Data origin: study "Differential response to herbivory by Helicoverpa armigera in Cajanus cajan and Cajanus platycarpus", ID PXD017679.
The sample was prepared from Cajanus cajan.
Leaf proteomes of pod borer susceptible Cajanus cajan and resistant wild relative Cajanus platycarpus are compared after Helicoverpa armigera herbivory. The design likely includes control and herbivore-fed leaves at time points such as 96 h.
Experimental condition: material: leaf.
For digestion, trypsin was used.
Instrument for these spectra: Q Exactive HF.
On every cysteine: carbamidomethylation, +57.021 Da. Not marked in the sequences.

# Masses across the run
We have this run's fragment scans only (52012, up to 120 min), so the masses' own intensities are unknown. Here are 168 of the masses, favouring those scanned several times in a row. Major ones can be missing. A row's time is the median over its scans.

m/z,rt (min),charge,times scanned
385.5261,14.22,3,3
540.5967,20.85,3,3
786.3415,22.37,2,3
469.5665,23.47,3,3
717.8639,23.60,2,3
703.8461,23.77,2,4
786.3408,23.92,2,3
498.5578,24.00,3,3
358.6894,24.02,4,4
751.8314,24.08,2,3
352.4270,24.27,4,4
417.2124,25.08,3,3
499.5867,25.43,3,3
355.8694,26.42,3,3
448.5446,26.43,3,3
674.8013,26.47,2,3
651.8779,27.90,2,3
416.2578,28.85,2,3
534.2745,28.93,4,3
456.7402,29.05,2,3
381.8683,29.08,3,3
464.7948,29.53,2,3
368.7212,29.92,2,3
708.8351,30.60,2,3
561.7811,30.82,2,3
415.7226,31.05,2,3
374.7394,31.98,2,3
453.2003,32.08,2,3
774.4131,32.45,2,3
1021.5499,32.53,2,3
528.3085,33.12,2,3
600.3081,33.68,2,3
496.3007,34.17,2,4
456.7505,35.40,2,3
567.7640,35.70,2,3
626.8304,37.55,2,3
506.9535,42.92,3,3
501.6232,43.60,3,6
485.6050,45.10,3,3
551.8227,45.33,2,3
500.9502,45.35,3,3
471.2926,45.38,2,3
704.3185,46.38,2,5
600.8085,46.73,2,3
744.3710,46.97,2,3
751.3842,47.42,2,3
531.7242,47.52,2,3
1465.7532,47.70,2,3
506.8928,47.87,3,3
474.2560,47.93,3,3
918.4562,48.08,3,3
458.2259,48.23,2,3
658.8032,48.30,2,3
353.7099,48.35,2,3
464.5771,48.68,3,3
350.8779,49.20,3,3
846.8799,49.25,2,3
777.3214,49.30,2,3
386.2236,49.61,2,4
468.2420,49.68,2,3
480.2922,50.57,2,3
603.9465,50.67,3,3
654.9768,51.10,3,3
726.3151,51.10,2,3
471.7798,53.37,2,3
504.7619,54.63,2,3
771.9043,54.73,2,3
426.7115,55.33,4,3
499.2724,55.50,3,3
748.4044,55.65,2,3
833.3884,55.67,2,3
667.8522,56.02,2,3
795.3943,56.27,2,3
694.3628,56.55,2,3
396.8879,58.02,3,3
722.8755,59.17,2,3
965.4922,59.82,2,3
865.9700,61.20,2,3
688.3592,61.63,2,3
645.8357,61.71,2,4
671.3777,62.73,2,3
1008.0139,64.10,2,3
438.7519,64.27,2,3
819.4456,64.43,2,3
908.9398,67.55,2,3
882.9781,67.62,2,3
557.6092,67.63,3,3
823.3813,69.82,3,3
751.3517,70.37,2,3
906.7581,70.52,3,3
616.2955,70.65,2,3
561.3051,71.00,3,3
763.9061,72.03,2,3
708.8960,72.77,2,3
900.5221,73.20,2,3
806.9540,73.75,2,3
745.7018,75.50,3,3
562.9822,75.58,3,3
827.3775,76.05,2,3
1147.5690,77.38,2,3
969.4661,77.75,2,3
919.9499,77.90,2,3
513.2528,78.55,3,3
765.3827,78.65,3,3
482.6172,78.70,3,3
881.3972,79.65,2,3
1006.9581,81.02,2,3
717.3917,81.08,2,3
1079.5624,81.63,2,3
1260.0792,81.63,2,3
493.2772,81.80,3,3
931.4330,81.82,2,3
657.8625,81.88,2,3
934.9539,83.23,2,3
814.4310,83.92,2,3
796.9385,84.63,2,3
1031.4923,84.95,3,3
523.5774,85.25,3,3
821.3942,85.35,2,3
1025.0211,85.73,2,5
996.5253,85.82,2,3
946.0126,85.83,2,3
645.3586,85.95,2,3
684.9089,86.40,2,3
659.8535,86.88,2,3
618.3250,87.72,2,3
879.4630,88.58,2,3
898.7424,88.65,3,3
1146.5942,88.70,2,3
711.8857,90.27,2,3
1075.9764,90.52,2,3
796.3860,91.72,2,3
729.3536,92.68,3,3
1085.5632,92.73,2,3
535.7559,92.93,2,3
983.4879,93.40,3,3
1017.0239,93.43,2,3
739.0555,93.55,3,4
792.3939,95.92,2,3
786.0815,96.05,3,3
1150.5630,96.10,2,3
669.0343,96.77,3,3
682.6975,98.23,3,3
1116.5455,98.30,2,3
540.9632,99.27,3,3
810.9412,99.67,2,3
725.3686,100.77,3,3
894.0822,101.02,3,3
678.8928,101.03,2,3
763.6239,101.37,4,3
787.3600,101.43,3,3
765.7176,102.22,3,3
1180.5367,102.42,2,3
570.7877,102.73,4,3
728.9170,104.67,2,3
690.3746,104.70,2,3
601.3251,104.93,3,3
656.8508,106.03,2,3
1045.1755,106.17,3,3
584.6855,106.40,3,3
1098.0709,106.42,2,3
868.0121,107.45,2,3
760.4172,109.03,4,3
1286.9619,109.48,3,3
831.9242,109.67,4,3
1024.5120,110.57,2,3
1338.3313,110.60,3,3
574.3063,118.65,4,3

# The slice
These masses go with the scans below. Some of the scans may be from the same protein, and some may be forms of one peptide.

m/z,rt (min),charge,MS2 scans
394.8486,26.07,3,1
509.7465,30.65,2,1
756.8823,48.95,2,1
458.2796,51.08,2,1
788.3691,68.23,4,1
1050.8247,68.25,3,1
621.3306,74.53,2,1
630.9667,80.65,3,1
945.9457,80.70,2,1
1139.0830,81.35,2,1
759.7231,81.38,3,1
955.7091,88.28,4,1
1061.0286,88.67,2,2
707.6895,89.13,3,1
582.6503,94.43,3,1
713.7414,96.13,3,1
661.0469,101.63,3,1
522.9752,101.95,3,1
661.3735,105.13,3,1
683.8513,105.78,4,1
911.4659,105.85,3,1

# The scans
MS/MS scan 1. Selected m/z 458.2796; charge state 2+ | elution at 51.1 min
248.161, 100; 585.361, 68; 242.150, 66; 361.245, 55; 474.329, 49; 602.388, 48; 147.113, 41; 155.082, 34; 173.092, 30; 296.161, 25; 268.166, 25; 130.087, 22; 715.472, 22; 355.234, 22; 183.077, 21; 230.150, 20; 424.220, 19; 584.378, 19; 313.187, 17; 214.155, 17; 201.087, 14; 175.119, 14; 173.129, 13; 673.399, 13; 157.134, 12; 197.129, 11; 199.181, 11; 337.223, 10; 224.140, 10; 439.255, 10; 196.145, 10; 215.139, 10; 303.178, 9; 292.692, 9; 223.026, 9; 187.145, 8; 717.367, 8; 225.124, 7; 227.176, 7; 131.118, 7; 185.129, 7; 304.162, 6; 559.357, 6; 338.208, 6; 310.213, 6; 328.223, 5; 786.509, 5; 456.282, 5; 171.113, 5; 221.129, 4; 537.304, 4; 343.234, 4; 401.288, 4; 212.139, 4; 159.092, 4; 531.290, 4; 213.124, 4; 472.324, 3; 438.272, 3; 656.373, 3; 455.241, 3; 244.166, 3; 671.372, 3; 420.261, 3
Possible identities:
  EAIQIITK | confident
Peak assignments: y1 at 147.113, y2 at 248.161, y3 at 361.245, y4 at 474.329, y5 at 602.388, y6 at 715.472, y7 at 786.509, b2 at 201.087, y1-NH3 at 130.087, y2-H2O at 230.150, y3-H2O at 343.234, y5-H2O at 584.378, y5-NH3 at 585.361, y5-H2O^2 at 292.692, b2-H2O at 183.077, b3-H2O at 296.161, b4-H2O at 424.220, b5-H2O at 537.304, a2 at 173.092, int AI-CO at 157.134, int AI at 185.129, int IT-CO at 187.145, int IT-H2O at 197.129, int II-CO at 199.181, int IQ-CO at 214.155, int IT at 215.139, int II at 227.176, int IQ at 242.150, int IIT-H2O at 310.213, int AIQ at 313.187, int IIT at 328.223, int IQI at 355.234, int QIIT at 456.282

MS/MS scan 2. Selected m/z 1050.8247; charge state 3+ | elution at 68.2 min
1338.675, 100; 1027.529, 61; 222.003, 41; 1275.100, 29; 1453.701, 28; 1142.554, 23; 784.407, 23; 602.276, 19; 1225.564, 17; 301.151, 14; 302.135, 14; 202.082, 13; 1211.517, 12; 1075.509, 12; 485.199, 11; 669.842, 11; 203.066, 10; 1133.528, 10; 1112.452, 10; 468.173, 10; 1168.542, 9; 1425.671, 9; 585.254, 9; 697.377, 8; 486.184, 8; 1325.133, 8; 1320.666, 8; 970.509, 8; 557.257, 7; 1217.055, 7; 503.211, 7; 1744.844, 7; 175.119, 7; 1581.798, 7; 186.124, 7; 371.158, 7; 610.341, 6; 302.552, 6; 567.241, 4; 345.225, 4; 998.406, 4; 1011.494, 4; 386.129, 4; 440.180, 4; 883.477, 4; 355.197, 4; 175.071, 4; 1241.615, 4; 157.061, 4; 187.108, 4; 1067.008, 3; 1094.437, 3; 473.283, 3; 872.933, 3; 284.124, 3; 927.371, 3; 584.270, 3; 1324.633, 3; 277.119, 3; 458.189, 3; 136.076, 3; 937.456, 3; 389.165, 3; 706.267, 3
Possible identities:
  SDVSNVVNADEFEYKDPVDGSVSSHQGIR | confident
Peak assignments: y1 at 175.119, y3 at 345.225, y4 at 473.283, y5 at 610.341, y6 at 697.377, y7 at 784.407, y8 at 883.477, y9 at 970.509, y10 at 1027.529, y11 at 1142.554, y12 at 1241.615, y13 at 1338.675, y13^2 at 669.842, y14 at 1453.701, y15 at 1581.798, y16^2 at 872.933, y17^2 at 937.456, y19^2 at 1075.509, y21^2 at 1168.542, y22^2 at 1225.564, y23^2 at 1275.100, y24^2 at 1324.633, b2 at 203.066, b3 at 302.135, b4 at 389.165, b5 at 503.211, b6 at 602.276, y13-H2O at 1320.666, y22-NH3^2 at 1217.055, b3-H2O at 284.124, b4-H2O at 371.158, b5-H2O at 485.199, b5-NH3 at 486.184, b6-H2O at 584.270, b6-NH3 at 585.254, a2 at 175.071, int VS at 187.108, int SN at 202.082, int EF at 277.119, int VSN at 301.151, int FEY at 440.180, Imm-Y at 136.076, y24^2 iso1 at 1325.133

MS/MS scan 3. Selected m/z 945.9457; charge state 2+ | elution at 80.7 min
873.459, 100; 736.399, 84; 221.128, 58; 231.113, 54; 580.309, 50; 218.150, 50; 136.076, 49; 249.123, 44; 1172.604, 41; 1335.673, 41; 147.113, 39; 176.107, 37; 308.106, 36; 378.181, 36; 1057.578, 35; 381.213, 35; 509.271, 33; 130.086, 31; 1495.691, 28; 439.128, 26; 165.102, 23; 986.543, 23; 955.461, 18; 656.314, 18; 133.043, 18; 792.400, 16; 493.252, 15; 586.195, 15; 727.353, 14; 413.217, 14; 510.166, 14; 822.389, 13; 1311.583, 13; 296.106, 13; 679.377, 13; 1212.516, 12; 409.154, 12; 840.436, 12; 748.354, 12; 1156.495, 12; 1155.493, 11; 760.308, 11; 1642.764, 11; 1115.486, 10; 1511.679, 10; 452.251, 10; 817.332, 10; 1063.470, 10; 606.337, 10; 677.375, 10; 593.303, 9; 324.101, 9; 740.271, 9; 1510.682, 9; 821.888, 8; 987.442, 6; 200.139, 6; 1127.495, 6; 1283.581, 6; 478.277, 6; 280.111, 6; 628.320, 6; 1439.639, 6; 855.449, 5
Possible identities:
  FTFCYDALHGVAGAYAK | confident
Peak assignments: y1 at 147.113, y2 at 218.150, y3 at 381.213, y4 at 452.251, y5 at 509.271, y6 at 580.309, y7 at 679.377, y8 at 736.399, y9 at 873.459, y10 at 986.543, y11 at 1057.578, y12 at 1172.604, y13 at 1335.673, y14 at 1495.691, y14^2 at 748.354, y15 at 1642.764, y15^2 at 821.888, b2 at 249.123, b9 at 1155.493, b10 at 1212.516, b11 at 1311.583, b13 at 1439.639, b14 at 1510.682, y1-NH3 at 130.086, y2-H2O at 200.139, b2-H2O at 231.113, b3-H2O at 378.181, a2 at 221.128, a9 at 1127.495, a11 at 1283.581, int FC-CO at 280.111, int CY-CO at 296.106, int FC at 308.106, int CY at 324.101, int TFC at 409.154, int CYD at 439.128, int CYDA at 510.166, int FCYD at 586.195, Imm-C(cam) at 133.043, Imm-Y at 136.076, y15^2 iso1 at 822.389, b9 iso1 at 1156.495, b14 iso1 at 1511.679

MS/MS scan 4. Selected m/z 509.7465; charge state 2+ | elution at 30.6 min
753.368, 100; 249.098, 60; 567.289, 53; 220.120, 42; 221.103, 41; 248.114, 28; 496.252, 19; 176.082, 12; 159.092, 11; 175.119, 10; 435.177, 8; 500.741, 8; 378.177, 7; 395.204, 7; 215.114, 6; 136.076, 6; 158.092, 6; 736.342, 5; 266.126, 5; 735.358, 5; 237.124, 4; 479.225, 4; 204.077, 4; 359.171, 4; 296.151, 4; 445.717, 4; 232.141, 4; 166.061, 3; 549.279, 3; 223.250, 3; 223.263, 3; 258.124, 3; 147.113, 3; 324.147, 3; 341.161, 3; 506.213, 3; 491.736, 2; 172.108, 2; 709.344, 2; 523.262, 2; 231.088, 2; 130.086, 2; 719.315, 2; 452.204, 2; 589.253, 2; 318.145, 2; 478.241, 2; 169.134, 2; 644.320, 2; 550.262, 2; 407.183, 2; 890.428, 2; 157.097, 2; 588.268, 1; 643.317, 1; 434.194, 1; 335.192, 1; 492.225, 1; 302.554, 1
Possible identities:
  QHWATYGR | confident
Peak assignments: y1 at 175.119, y2 at 232.141, y3 at 395.204, y4 at 496.252, y5 at 567.289, y6 at 753.368, y7 at 890.428, y7^2 at 445.717, b2 at 266.126, b3 at 452.204, y1-NH3 at 158.092, y2-NH3 at 215.114, y3-NH3 at 378.177, y4-H2O at 478.241, y4-NH3 at 479.225, y5-H2O at 549.279, y5-NH3 at 550.262, y6-H2O at 735.358, y6-NH3 at 736.342, b2-H2O at 248.114, b2-NH3 at 249.098, b3-H2O at 434.194, b3-NH3 at 435.177, b4-NH3 at 506.213, parent-H2O^2 at 500.741, int WA at 258.124, int HW-CO at 296.151, int HW at 324.147, int WAT-H2O at 341.161, int WAT at 359.171, Imm-Y at 136.076, Imm-W at 159.092

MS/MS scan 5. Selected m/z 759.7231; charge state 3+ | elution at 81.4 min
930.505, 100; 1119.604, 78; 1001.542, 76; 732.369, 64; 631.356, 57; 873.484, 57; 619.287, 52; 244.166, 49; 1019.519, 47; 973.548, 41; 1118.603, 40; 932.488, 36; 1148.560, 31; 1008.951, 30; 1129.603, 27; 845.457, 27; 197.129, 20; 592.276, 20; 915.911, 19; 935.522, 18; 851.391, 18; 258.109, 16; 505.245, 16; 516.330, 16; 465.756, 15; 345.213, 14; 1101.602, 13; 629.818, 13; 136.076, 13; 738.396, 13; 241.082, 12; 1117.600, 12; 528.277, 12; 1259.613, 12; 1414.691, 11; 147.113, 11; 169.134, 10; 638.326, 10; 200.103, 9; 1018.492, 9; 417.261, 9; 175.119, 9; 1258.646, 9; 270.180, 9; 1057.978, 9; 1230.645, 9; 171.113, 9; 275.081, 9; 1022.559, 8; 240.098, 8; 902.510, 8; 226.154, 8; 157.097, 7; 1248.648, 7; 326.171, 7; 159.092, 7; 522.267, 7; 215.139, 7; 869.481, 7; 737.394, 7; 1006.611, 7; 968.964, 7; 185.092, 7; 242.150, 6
Possible identities:
  RIFVDELGAQESSLLNCTPK | confident
Peak assignments: y1 at 147.113, y2 at 244.166, y3 at 345.213, y4 at 505.245, y5 at 619.287, y6 at 732.369, y7 at 845.457, y8 at 932.488, y9 at 1019.519, y10 at 1148.560, b3 at 417.261, b4 at 516.330, b5 at 631.356, b7 at 873.484, b8 at 930.505, b8^2 at 465.756, b9 at 1001.542, b10 at 1129.603, b11 at 1258.646, y2-H2O at 226.154, b13-H2O at 1414.691, a8 at 902.510, a9 at 973.548, a10 at 1101.602, a11 at 1230.645, int AQ at 200.103, int QE-H2O at 240.098, int LGA at 242.150, int QE at 258.109, int NC at 275.081
Probably co-isolated: LGVEPSPVVAAFSSR (2+), giving b2 at 171.113, y1 at 175.119, b3 at 270.180, y6 at 638.326, y7 at 737.394, y11 at 1117.600

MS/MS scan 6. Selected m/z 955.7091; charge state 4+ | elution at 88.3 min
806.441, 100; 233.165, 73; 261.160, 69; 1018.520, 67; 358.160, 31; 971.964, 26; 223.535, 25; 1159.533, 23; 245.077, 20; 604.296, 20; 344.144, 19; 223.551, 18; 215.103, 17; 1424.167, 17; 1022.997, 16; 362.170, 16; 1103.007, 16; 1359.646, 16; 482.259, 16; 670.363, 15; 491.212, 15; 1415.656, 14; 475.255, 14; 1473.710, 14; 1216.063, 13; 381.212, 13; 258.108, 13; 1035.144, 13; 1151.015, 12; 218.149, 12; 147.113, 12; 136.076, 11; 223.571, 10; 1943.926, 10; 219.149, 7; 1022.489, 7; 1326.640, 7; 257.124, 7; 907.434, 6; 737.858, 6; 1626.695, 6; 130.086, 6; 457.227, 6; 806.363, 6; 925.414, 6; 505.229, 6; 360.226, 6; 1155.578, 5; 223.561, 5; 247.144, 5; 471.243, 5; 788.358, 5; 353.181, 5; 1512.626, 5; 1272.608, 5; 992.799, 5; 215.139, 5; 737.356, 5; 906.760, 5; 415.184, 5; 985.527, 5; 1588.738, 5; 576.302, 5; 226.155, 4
Possible identities:
  IFVDELGAQESSLLNCTPKEDFGGGHPDPNLTYAK | confident
Peak assignments: y1 at 147.113, y2 at 218.149, y3 at 381.212, y4 at 482.259, y7 at 806.441, y9 at 1018.520, y10 at 1155.578, y13 at 1326.640, y14 at 1473.710, y14^2 at 737.356, y15 at 1588.738, y18^2 at 971.964, y19^2 at 1022.489, y21^2 at 1159.533, y22^2 at 1216.063, y23^2 at 1272.608, y25^2 at 1359.646, y25^3 at 906.760, y26^2 at 1424.167, y29^3 at 1035.144, b2 at 261.160, b3 at 360.226, b4 at 475.255, b5 at 604.296, y1-NH3 at 130.086, y21-NH3^2 at 1151.015, y26-NH3^2 at 1415.656, a2 at 233.165, a5 at 576.302, int VD at 215.103, int LT at 215.139, int FV-CO at 219.149, int PK at 226.155, int DE at 245.077, int FV at 247.144, int GAQ at 257.124, int QE at 258.108, int VDE at 344.144, int DEL at 358.160, int FVD at 362.170, int DELG at 415.184, int VDEL at 457.227, int FVDE at 491.212, Imm-Y at 136.076, y14^2 iso1 at 737.858, y19^2 iso1 at 1022.997

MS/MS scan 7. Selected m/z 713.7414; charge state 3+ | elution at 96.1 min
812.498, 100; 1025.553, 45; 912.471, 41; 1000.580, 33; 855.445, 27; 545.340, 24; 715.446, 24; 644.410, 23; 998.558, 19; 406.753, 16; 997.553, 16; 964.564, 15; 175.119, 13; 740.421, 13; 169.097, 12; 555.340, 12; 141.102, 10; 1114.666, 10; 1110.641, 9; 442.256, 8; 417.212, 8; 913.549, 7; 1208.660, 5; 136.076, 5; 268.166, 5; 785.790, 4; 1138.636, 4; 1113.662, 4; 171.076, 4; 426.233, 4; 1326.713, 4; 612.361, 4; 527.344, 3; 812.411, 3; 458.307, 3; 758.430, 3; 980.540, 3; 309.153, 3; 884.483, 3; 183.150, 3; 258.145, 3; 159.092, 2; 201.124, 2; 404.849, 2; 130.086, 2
Possible identities:
  RVWIGQN(+0.98)GLLSTPAVSAVIR selected as M+1 | fairly confident
Peak assignments: y1 at 175.119, y4 at 458.307, y5 at 545.340, y6 at 644.410, y7 at 715.446, y8 at 812.498, y8^2 at 406.753, y9 at 913.549, y10 at 1000.580, y11 at 1113.662, b3 at 442.256, b4 at 555.340, b5 at 612.361, b6 at 740.421, b7 at 855.445, b8 at 912.471, b9 at 1025.553, b10 at 1138.636, b12 at 1326.713, a4 at 527.344, a9 at 997.553, a10 at 1110.641, int PA-CO at 141.102, int PA at 169.097, int LS at 201.124, int AVS at 258.145, int PAV at 268.166, int PAVSA at 426.233, Imm-W at 159.092, a9 iso1 at 998.558, y11 iso1 at 1114.666

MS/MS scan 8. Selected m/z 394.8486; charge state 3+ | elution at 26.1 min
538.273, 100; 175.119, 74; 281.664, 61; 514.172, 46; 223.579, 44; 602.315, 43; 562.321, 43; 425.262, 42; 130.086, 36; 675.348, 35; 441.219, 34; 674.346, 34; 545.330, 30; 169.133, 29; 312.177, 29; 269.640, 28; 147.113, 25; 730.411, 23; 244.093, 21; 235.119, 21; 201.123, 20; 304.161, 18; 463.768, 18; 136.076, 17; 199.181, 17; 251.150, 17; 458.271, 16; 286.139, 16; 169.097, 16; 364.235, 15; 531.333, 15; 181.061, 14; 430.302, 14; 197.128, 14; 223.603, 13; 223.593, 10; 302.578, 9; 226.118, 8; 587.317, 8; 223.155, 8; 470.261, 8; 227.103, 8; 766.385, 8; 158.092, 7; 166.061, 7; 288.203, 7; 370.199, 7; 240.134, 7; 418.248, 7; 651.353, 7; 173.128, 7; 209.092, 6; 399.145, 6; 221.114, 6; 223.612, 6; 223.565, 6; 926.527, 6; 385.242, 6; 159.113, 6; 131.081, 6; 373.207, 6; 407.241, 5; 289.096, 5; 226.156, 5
Possible identities:
  QCGADIPHER | confident
Peak assignments: y1 at 175.119, y2 at 304.161, y3 at 441.219, y3^2 at 221.114, y4 at 538.273, y4^2 at 269.640, y5 at 651.353, y6 at 766.385, b2 at 289.096, y1-NH3 at 158.092, b4-H2O at 399.145, b5-H2O at 514.172, int GAD at 244.093

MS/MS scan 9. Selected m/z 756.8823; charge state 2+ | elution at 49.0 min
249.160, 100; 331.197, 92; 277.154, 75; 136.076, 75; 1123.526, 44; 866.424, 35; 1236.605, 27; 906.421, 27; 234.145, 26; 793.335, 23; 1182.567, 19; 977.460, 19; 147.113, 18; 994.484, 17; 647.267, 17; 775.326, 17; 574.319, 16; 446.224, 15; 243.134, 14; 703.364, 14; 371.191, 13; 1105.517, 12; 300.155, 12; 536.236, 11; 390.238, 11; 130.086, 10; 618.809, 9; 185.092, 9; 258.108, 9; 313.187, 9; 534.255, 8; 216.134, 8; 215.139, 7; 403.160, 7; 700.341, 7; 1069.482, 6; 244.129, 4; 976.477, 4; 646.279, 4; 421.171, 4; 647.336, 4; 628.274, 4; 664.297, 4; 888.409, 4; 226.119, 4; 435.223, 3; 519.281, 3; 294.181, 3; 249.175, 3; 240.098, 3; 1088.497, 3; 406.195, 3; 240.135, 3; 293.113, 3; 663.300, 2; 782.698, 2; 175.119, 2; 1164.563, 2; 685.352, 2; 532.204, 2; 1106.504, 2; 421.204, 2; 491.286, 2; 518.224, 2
Possible identities:
  LYIEQYEKDPSK | confident
Peak assignments: y1 at 147.113, y2 at 234.145, y3 at 331.197, y4 at 446.224, y5 at 574.319, y6 at 703.364, y7 at 866.424, y8 at 994.484, y9 at 1123.526, y10 at 1236.605, y10^2 at 618.809, y11^2 at 700.341, b2 at 277.154, b3 at 390.238, b4 at 519.281, b5 at 647.336, b9 at 1182.567, y1-NH3 at 130.086, y2-H2O at 216.134, y3-H2O at 313.187, y6-H2O at 685.352, y8-H2O at 976.477, y8-NH3 at 977.460, y9-H2O at 1105.517, y9-NH3 at 1106.504, b9-H2O at 1164.563, a2 at 249.160, a4 at 491.286, int PS at 185.092, int IE-CO at 215.139, int EQ-H2O at 240.098, int IE at 243.134, int KD at 244.129, int EQ at 258.108, int YE at 293.113, int IEQ at 371.191, int EQY-H2O at 403.160, int YIE at 406.195, int EQY at 421.171, int YIEQ at 534.255, int YEKD at 536.236, Imm-Y at 136.076

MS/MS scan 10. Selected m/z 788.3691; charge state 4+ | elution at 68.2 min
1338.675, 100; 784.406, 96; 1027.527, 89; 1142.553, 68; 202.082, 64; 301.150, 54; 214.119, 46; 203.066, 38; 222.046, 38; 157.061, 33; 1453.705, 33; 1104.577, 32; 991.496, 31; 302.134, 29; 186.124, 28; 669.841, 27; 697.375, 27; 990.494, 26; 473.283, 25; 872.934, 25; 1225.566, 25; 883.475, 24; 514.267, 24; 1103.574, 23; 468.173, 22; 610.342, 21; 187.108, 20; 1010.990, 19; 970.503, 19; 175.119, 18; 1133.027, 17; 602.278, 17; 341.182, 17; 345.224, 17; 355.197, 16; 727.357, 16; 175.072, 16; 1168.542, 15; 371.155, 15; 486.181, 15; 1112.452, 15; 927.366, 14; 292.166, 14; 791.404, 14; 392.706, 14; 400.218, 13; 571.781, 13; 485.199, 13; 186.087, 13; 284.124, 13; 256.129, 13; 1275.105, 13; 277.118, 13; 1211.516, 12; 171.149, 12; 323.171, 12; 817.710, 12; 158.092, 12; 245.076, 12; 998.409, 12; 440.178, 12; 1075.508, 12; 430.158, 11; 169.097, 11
The same neutral mass as scan 2, in a different charge state and at about the same time. Shared peaks include that scan's y13, y13^2, y14, y16^2, y19^2, y21^2, y22^2 and y23^2.
Possible identities:
  SDVSNVVNADEFEYKDPVDGSVSSHQGIR | confident
Peak assignments: y1 at 175.119, y3 at 345.224, y4 at 473.283, y5 at 610.342, y6 at 697.375, y7 at 784.406, y7^2 at 392.706, y8 at 883.475, y9 at 970.503, y10 at 1027.527, y10^2 at 514.267, y11 at 1142.553, y11^2 at 571.781, y13 at 1338.675, y13^2 at 669.841, y14 at 1453.705, y14^2 at 727.357, y15^2 at 791.404, y16^2 at 872.934, y18^2 at 1010.990, y19^2 at 1075.508, y20^2 at 1133.027, y21^2 at 1168.542, y22^2 at 1225.566, y23^2 at 1275.105, b2 at 203.066, b3 at 302.134, b6 at 602.278, y1-NH3 at 158.092, b3-H2O at 284.124, b4-H2O at 371.155, b5-H2O at 485.199, b5-NH3 at 486.181, a2 at 175.072, int VS-H2O at 169.097, int NA at 186.087, int NV-CO at 186.124, int VS at 187.108, int SN at 202.082, int NV at 214.119, int DE at 245.076, int EF at 277.118, int YK at 292.166, int VSN at 301.150, int KDP at 341.182, int VSNV at 400.218, int NADE at 430.158

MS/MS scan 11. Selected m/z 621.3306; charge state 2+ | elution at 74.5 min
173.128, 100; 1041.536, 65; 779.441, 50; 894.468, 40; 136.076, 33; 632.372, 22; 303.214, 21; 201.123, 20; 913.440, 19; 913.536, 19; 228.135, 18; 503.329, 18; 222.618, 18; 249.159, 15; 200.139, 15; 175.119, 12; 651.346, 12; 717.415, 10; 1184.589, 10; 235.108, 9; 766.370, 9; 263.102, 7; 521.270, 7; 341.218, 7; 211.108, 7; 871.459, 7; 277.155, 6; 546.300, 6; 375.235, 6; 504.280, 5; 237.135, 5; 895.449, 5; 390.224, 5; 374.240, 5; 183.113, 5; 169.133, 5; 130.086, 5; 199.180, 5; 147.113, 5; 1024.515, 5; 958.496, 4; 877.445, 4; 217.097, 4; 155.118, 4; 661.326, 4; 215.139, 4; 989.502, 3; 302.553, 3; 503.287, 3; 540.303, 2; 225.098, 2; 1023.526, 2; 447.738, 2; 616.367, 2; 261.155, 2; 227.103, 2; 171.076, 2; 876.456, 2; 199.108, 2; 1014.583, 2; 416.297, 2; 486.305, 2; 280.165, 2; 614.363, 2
Possible identities:
  SIFDFESIRK | confident
Peak assignments: y1 at 147.113, y2 at 303.214, y3 at 416.297, y4 at 503.329, y5 at 632.372, y6 at 779.441, y6^2 at 390.224, y7 at 894.468, y7^2 at 447.738, y8 at 1041.536, y8^2 at 521.270, b2 at 201.123, y1-NH3 at 130.086, y4-NH3 at 486.305, y5-H2O at 614.363, y7-H2O at 876.456, y7-NH3 at 877.445, y8-H2O at 1023.526, y8-NH3 at 1024.515, b2-H2O at 183.113, a2 at 173.128, int FD-CO at 235.108, int FD at 263.102

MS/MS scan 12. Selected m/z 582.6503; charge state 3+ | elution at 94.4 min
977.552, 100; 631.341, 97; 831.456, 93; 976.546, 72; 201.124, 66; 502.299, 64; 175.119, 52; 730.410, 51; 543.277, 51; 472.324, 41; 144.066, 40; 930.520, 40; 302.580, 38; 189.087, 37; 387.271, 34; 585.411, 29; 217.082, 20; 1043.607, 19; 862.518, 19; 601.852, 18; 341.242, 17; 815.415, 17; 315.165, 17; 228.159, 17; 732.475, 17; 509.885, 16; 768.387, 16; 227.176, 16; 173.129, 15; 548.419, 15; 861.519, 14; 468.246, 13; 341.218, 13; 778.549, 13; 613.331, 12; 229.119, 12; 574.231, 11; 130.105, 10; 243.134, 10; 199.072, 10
Possible identities:
  DTLEDKLVTVEDIVR selected as M+1 | confident
Peak assignments: y1 at 175.119, y3 at 387.271, y4 at 502.299, y5 at 631.341, y6 at 730.410, y7 at 831.456, y8 at 930.520, y9 at 1043.607, b2 at 217.082, b5 at 574.231, b7 at 815.415, y5-H2O at 613.331, b2-H2O at 199.072, a2 at 189.087, int VT-CO at 173.129, int VT at 201.124, int VE at 229.119, int LE at 243.134

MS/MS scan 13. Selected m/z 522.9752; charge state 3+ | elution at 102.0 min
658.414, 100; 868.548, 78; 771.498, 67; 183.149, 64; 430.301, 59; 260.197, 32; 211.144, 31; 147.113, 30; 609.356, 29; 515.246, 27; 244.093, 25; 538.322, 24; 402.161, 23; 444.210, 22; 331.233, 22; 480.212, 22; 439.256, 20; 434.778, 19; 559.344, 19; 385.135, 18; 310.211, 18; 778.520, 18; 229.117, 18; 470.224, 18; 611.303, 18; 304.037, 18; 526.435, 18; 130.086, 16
Possible identities:
  LSNEALAPLVEVALK | confident
Peak assignments: y1 at 147.113, y2 at 260.197, y3 at 331.233, y4 at 430.301, y5 at 559.344, y6 at 658.414, y7 at 771.498, y8 at 868.548, y8^2 at 434.778, b4 at 444.210, b5 at 515.246, y1-NH3 at 130.086, b6-NH3 at 611.303, int PL-CO at 183.149, int PL at 211.144, int VE at 229.117, int NE at 244.093, int PLV at 310.211, int SNEA at 402.161, int PLVE at 439.256, int PLVEV at 538.322, int PLVEVA at 609.356

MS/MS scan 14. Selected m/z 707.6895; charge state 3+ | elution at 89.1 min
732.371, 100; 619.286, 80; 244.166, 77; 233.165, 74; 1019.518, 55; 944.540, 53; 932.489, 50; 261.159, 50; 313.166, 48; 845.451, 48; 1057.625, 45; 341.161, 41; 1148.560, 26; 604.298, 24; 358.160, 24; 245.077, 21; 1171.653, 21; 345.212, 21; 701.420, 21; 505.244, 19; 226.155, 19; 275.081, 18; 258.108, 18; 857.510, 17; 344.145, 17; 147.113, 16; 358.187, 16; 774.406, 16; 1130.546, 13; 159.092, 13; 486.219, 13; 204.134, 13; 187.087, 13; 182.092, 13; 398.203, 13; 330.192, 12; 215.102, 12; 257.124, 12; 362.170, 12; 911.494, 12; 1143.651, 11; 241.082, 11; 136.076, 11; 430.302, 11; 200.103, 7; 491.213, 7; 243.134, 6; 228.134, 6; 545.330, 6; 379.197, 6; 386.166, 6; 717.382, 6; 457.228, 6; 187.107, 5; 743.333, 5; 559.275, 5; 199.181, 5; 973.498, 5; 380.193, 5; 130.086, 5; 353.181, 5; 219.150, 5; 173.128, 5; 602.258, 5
Relative to scan 5, the neutral mass is about 156.10 Da lighter. The peaks in common include that scan's y2, y3, y4, y5, y6, y8, y9 and y10. Moved by the same mass: that scan's b3 to 261.159 (b2 here), b7 to 717.382 (b6 here), b8 to 774.406 (b7 here), b10 to 973.498 (b9 here).
Possible identities:
  IFVDELGAQESSLLNCTPK | confident
Peak assignments: y1 at 147.113, y2 at 244.166, y3 at 345.212, y4 at 505.244, y5 at 619.286, y6 at 732.371, y8 at 932.489, y9 at 1019.518, y10 at 1148.560, b2 at 261.159, b5 at 604.298, b6 at 717.382, b7 at 774.406, b9 at 973.498, y1-NH3 at 130.086, y2-H2O at 226.155, y5-NH3 at 602.258, y10-H2O at 1130.546, a2 at 233.165, int VD-CO at 187.107, int AQ at 200.103, int VD at 215.102, int LN at 228.134, int EL at 243.134, int DE at 245.077, int GAQ at 257.124, int QE at 258.108, int NC at 275.081, int VDE at 344.145, int DEL at 358.160, int FVD at 362.170, int GAQE at 386.166, int VDEL at 457.228, int FVDE at 491.213

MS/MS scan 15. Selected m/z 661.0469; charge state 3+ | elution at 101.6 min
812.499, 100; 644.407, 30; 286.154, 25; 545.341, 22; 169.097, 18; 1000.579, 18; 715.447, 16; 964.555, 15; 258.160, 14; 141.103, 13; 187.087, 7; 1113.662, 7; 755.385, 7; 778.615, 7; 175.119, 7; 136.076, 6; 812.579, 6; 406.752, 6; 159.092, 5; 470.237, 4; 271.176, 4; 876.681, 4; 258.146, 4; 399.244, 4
Possible identities:
  VWIGQNGLLSTPAVSAVIR | confident
Peak assignments: y1 at 175.119, y5 at 545.341, y6 at 644.407, y7 at 715.447, y8 at 812.499, y8^2 at 406.752, y10 at 1000.579, y11 at 1113.662, b2 at 286.154, b7 at 755.385, y2-NH3 at 271.176, a2 at 258.160, int PA-CO at 141.103, int PA at 169.097, int AVS at 258.146, Imm-W at 159.092

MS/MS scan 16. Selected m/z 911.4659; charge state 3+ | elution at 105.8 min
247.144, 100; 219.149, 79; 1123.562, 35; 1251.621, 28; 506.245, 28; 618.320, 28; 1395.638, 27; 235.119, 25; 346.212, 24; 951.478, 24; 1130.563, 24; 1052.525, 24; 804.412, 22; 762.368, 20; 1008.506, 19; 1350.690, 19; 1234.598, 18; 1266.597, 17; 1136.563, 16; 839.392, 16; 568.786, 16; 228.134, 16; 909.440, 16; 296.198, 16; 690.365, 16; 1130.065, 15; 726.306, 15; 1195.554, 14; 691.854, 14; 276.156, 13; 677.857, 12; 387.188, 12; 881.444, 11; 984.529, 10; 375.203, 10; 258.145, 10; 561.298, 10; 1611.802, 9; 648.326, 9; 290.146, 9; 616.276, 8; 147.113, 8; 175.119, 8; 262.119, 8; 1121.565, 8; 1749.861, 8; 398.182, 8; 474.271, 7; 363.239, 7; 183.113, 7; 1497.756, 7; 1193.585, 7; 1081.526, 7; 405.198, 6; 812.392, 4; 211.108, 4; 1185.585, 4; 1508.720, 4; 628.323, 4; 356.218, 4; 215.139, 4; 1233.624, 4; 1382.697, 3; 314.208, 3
Possible identities:
  VFVQPHYLHNFVQATFNALTEEK | confident
Peak assignments: y1 at 147.113, y2 at 276.156, y3 at 405.198, y4 at 506.245, y6 at 690.365, y7 at 804.412, y8 at 951.478, y9 at 1052.525, y10 at 1123.562, y11 at 1251.621, y12 at 1350.690, y13 at 1497.756, y14 at 1611.802, y19^2 at 1130.065, b2 at 247.144, b3 at 346.212, b4 at 474.271, b8 at 984.529, b9^2 at 561.298, b10^2 at 618.320, b11 at 1382.697, b11^2 at 691.854, y2-H2O at 258.145, y3-H2O at 387.188, y11-NH3 at 1234.598, y20-NH3^2 at 1185.585, a2 at 219.149, int LT at 215.139, int VQ at 228.134, int PH at 235.119, int NF at 262.119, int FVQ at 375.203, int PHY at 398.182, int PHYLH at 648.326, int PHYLHN at 762.368, y19^2 iso1 at 1130.563

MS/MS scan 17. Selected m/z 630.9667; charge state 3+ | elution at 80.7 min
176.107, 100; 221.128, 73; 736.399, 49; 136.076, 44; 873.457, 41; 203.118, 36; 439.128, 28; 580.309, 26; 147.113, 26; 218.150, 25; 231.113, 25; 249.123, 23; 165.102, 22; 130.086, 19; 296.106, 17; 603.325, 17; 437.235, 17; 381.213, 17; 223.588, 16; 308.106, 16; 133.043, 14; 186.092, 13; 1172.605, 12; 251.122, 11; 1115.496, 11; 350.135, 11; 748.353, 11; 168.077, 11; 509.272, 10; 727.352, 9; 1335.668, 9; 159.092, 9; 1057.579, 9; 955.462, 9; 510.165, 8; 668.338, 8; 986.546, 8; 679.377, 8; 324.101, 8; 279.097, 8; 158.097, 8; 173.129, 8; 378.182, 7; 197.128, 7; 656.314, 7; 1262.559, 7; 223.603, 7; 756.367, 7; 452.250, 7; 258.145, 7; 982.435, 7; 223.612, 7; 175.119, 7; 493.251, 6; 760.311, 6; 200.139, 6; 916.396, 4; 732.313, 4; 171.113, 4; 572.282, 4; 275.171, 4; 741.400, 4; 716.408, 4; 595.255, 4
The same neutral mass as scan 3, at another charge and at about the same time. The peaks in common include that scan's y7, y8, y9, y10, y11, y12, y13 and y14^2.
Possible identities:
  FTFCYDALHGVAGAYAK | confident
Peak assignments: y1 at 147.113, y2 at 218.150, y3 at 381.213, y4 at 452.250, y5 at 509.272, y6 at 580.309, y7 at 679.377, y8 at 736.399, y9 at 873.457, y9^2 at 437.235, y10 at 986.546, y11 at 1057.579, y12 at 1172.605, y13 at 1335.668, y13^2 at 668.338, y14^2 at 748.353, b2 at 249.123, y1-NH3 at 130.086, y2-H2O at 200.139, b2-H2O at 231.113, b3-H2O at 378.182, a2 at 221.128, int VA at 171.113, int YD at 279.097, int CY-CO at 296.106, int FC at 308.106, int CY at 324.101, int YDA at 350.135, int CYD at 439.128, int CYDA at 510.165, Imm-C(cam) at 133.043, Imm-Y at 136.076

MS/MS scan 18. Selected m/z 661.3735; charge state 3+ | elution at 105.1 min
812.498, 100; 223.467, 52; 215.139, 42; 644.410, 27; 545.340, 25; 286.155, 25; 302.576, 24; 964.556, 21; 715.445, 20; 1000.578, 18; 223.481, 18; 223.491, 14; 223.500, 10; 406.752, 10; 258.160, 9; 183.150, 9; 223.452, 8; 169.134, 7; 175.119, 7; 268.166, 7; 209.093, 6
Relative to scan 15, the neutral mass is about 0.98 Da heavier. Shared peaks include scan 15's b2, y1, y5, y6, y7, y8, y8^2 and y10.
Possible identities:
  VWIGQN(+0.98)GLLSTPAVSAVIR | fairly confident
Peak assignments: y1 at 175.119, y5 at 545.340, y6 at 644.410, y7 at 715.445, y8 at 812.498, y8^2 at 406.752, y10 at 1000.578, b2 at 286.155, a2 at 258.160, int PAV at 268.166

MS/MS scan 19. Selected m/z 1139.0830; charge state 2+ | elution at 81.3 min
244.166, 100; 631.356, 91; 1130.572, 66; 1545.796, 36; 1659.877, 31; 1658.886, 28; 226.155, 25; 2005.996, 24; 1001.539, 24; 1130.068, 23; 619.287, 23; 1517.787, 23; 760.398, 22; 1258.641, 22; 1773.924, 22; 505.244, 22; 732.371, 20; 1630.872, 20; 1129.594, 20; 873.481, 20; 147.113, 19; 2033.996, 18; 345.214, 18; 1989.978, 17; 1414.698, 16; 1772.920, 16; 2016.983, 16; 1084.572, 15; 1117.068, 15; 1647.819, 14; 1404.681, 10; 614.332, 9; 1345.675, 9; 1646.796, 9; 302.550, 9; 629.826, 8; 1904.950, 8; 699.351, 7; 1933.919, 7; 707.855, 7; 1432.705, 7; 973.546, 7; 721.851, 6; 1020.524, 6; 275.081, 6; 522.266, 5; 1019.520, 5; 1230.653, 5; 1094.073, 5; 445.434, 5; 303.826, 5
The same neutral mass as scan 5, in a different charge state and at about the same time. Shared peaks include scan 5's b11, y1, y2, y3, y4, y5, y6 and y9.
Possible identities:
  RIFVDELGAQESSLLNCTPK | confident
Peak assignments: y1 at 147.113, y2 at 244.166, y3 at 345.214, y4 at 505.244, y5 at 619.287, y6 at 732.371, y9 at 1019.520, y13 at 1404.681, y15 at 1646.796, b5 at 631.356, b6 at 760.398, b7 at 873.481, b9 at 1001.539, b10 at 1129.594, b11 at 1258.641, b11^2 at 629.826, b12 at 1345.675, b13 at 1432.705, b14 at 1545.796, b15 at 1658.886, b16 at 1772.920, b18 at 2033.996, y2-H2O at 226.155, b5-NH3 at 614.332, b13-H2O at 1414.698, b13-H2O^2 at 707.855, b18-NH3 at 2016.983, a9 at 973.546, a11 at 1230.653, a14 at 1517.787, a15 at 1630.872, a18 at 2005.996, parent-H2O^2 at 1130.068, parent-NH3^2 at 1130.572, int NC at 275.081, y9 iso1 at 1020.524, b15 iso1 at 1659.877, b16 iso1 at 1773.924

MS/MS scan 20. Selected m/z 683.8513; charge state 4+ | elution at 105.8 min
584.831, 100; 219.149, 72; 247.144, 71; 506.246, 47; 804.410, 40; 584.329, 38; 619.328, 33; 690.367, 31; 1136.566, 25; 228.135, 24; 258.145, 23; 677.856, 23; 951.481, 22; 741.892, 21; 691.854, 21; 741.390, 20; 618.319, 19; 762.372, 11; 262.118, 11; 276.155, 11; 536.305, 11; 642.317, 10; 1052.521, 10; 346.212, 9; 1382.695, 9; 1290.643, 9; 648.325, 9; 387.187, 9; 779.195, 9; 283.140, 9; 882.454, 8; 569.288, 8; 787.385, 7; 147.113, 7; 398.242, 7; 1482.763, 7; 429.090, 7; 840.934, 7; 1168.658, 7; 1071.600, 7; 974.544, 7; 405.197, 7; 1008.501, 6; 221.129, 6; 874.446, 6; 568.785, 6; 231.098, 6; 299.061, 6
The same neutral mass as scan 16, in a different charge state and at about the same time. Shared peaks include that scan's y1, y2, y3, y4, y6, y7, y8 and y9.
Possible identities:
  VFVQPHYLHNFVQATFNALTEEK | confident
Peak assignments: y1 at 147.113, y2 at 276.155, y3 at 405.197, y4 at 506.246, y5 at 619.328, y6 at 690.367, y7 at 804.410, y8 at 951.481, y9 at 1052.521, b2 at 247.144, b3 at 346.212, b10^2 at 618.319, b11 at 1382.695, b11^2 at 691.854, b12^2 at 741.390, b14^2 at 840.934, y2-H2O at 258.145, y3-H2O at 387.187, y7-NH3 at 787.385, b15-H2O^2 at 882.454, a2 at 219.149, int VQ at 228.135, int TE at 231.098, int NF at 262.118, int PHYLH at 648.325, int PHYLHN at 762.372, b12^2 iso1 at 741.892

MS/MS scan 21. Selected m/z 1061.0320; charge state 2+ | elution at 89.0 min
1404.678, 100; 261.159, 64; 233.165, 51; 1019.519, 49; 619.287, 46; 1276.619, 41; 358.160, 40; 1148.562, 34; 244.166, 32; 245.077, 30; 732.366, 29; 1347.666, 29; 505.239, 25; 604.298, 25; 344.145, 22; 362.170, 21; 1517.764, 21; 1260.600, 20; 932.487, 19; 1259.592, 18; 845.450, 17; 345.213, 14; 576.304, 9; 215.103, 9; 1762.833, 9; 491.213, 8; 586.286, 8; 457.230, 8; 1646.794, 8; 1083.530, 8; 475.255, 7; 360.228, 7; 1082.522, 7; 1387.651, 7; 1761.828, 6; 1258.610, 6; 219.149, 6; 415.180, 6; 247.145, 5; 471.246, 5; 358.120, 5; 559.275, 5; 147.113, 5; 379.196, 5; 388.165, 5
Same neutral mass as scan 14, at another charge and at about the same time. The peaks in common include that scan's y2, y3, y4, y5, y6, y8, y9 and y10.
Possible identities:
  IFVDELGAQESSLLNCTPK | confident
Peak assignments: y1 at 147.113, y2 at 244.166, y3 at 345.213, y4 at 505.239, y5 at 619.287, y6 at 732.366, y8 at 932.487, y9 at 1019.519, y10 at 1148.562, y12 at 1347.666, y13 at 1404.678, y14 at 1517.764, y15 at 1646.794, y16 at 1761.828, b2 at 261.159, b3 at 360.228, b4 at 475.255, b5 at 604.298, y13-NH3 at 1387.651, b5-H2O at 586.286, a2 at 233.165, a5 at 576.304, int VD at 215.103, int FV-CO at 219.149, int DE at 245.077, int FV at 247.145, int VDE at 344.145, int DEL at 358.160, int FVD at 362.170, int LNC at 388.165, int DELG at 415.180, int VDEL at 457.230, int FVDE at 491.213, y16 iso1 at 1762.833

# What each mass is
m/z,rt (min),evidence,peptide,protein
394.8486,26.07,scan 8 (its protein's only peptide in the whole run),QCGADIPHER,GTP-binding protein TypA/BipA isogeny (A0A151TP89) (rests on one peptide)
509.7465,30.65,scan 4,QHWATYGR,"phosphoglucomutase (alpha-D-glucose-1,6-bisphosphate-dependent) (A0A151T3C9)"
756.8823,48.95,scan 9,LYIEQYEKDPSK,"phosphoglucomutase (alpha-D-glucose-1,6-bisphosphate-dependent) (A0A151T3C9)"
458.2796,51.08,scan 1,EAIQIITK,"phosphoglucomutase (alpha-D-glucose-1,6-bisphosphate-dependent) (A0A151T3C9)"
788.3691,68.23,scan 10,SDVSNVVNADEFEYKDPVDGSVSSHQGIR,"phosphoglucomutase (alpha-D-glucose-1,6-bisphosphate-dependent) (A0A151T3C9)"
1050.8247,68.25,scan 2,SDVSNVVNADEFEYKDPVDGSVSSHQGIR,"phosphoglucomutase (alpha-D-glucose-1,6-bisphosphate-dependent) (A0A151T3C9)"
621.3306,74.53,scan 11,SIFDFESIRK,"phosphoglucomutase (alpha-D-glucose-1,6-bisphosphate-dependent) (A0A151T3C9)"
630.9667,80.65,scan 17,FTFCYDALHGVAGAYAK,"phosphoglucomutase (alpha-D-glucose-1,6-bisphosphate-dependent) (A0A151T3C9)"
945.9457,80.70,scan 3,FTFCYDALHGVAGAYAK,"phosphoglucomutase (alpha-D-glucose-1,6-bisphosphate-dependent) (A0A151T3C9)"
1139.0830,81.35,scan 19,RIFVDELGAQESSLLNCTPK,"phosphoglucomutase (alpha-D-glucose-1,6-bisphosphate-dependent) (A0A151T3C9)"
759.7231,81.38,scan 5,RIFVDELGAQESSLLNCTPK,"phosphoglucomutase (alpha-D-glucose-1,6-bisphosphate-dependent) (A0A151T3C9)"
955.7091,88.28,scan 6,IFVDELGAQESSLLNCTPKEDFGGGHPDPNLTYAK,"phosphoglucomutase (alpha-D-glucose-1,6-bisphosphate-dependent) (A0A151T3C9)"
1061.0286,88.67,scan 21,IFVDELGAQESSLLNCTPK,"phosphoglucomutase (alpha-D-glucose-1,6-bisphosphate-dependent) (A0A151T3C9)"
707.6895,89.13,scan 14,IFVDELGAQESSLLNCTPK,"phosphoglucomutase (alpha-D-glucose-1,6-bisphosphate-dependent) (A0A151T3C9)"
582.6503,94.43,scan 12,DTLEDKLVTVEDIVR selected as M+1,"phosphoglucomutase (alpha-D-glucose-1,6-bisphosphate-dependent) (A0A151T3C9)"
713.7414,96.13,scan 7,RVWIGQN(+0.98)GLLSTPAVSAVIR selected as M+1,"phosphoglucomutase (alpha-D-glucose-1,6-bisphosphate-dependent) (A0A151T3C9)"
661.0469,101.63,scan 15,VWIGQNGLLSTPAVSAVIR,"phosphoglucomutase (alpha-D-glucose-1,6-bisphosphate-dependent) (A0A151T3C9)"
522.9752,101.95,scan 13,LSNEALAPLVEVALK,"phosphoglucomutase (alpha-D-glucose-1,6-bisphosphate-dependent) (A0A151T3C9)"
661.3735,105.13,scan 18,VWIGQN(+0.98)GLLSTPAVSAVIR,"phosphoglucomutase (alpha-D-glucose-1,6-bisphosphate-dependent) (A0A151T3C9)"
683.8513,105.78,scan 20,VFVQPHYLHNFVQATFNALTEEK,"phosphoglucomutase (alpha-D-glucose-1,6-bisphosphate-dependent) (A0A151T3C9)"
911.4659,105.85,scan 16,VFVQPHYLHNFVQATFNALTEEK,"phosphoglucomutase (alpha-D-glucose-1,6-bisphosphate-dependent) (A0A151T3C9)"

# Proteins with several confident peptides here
- Scans 1, 2, 3, 4, 5, 6, 7, 9, 10, 11, 12, 13, 14, 15, 16, 17, 18, 19, 20 and 21: 14 peptides of phosphoglucomutase (alpha-D-glucose-1,6-bisphosphate-dependent) (KK1_016050, A0A151T3C9). These scans cover residues 30-52, 70-77, 86-105, 169-178, 185-237, 381-403, 445-473, 498-509 and 513-527 of its 544 residues.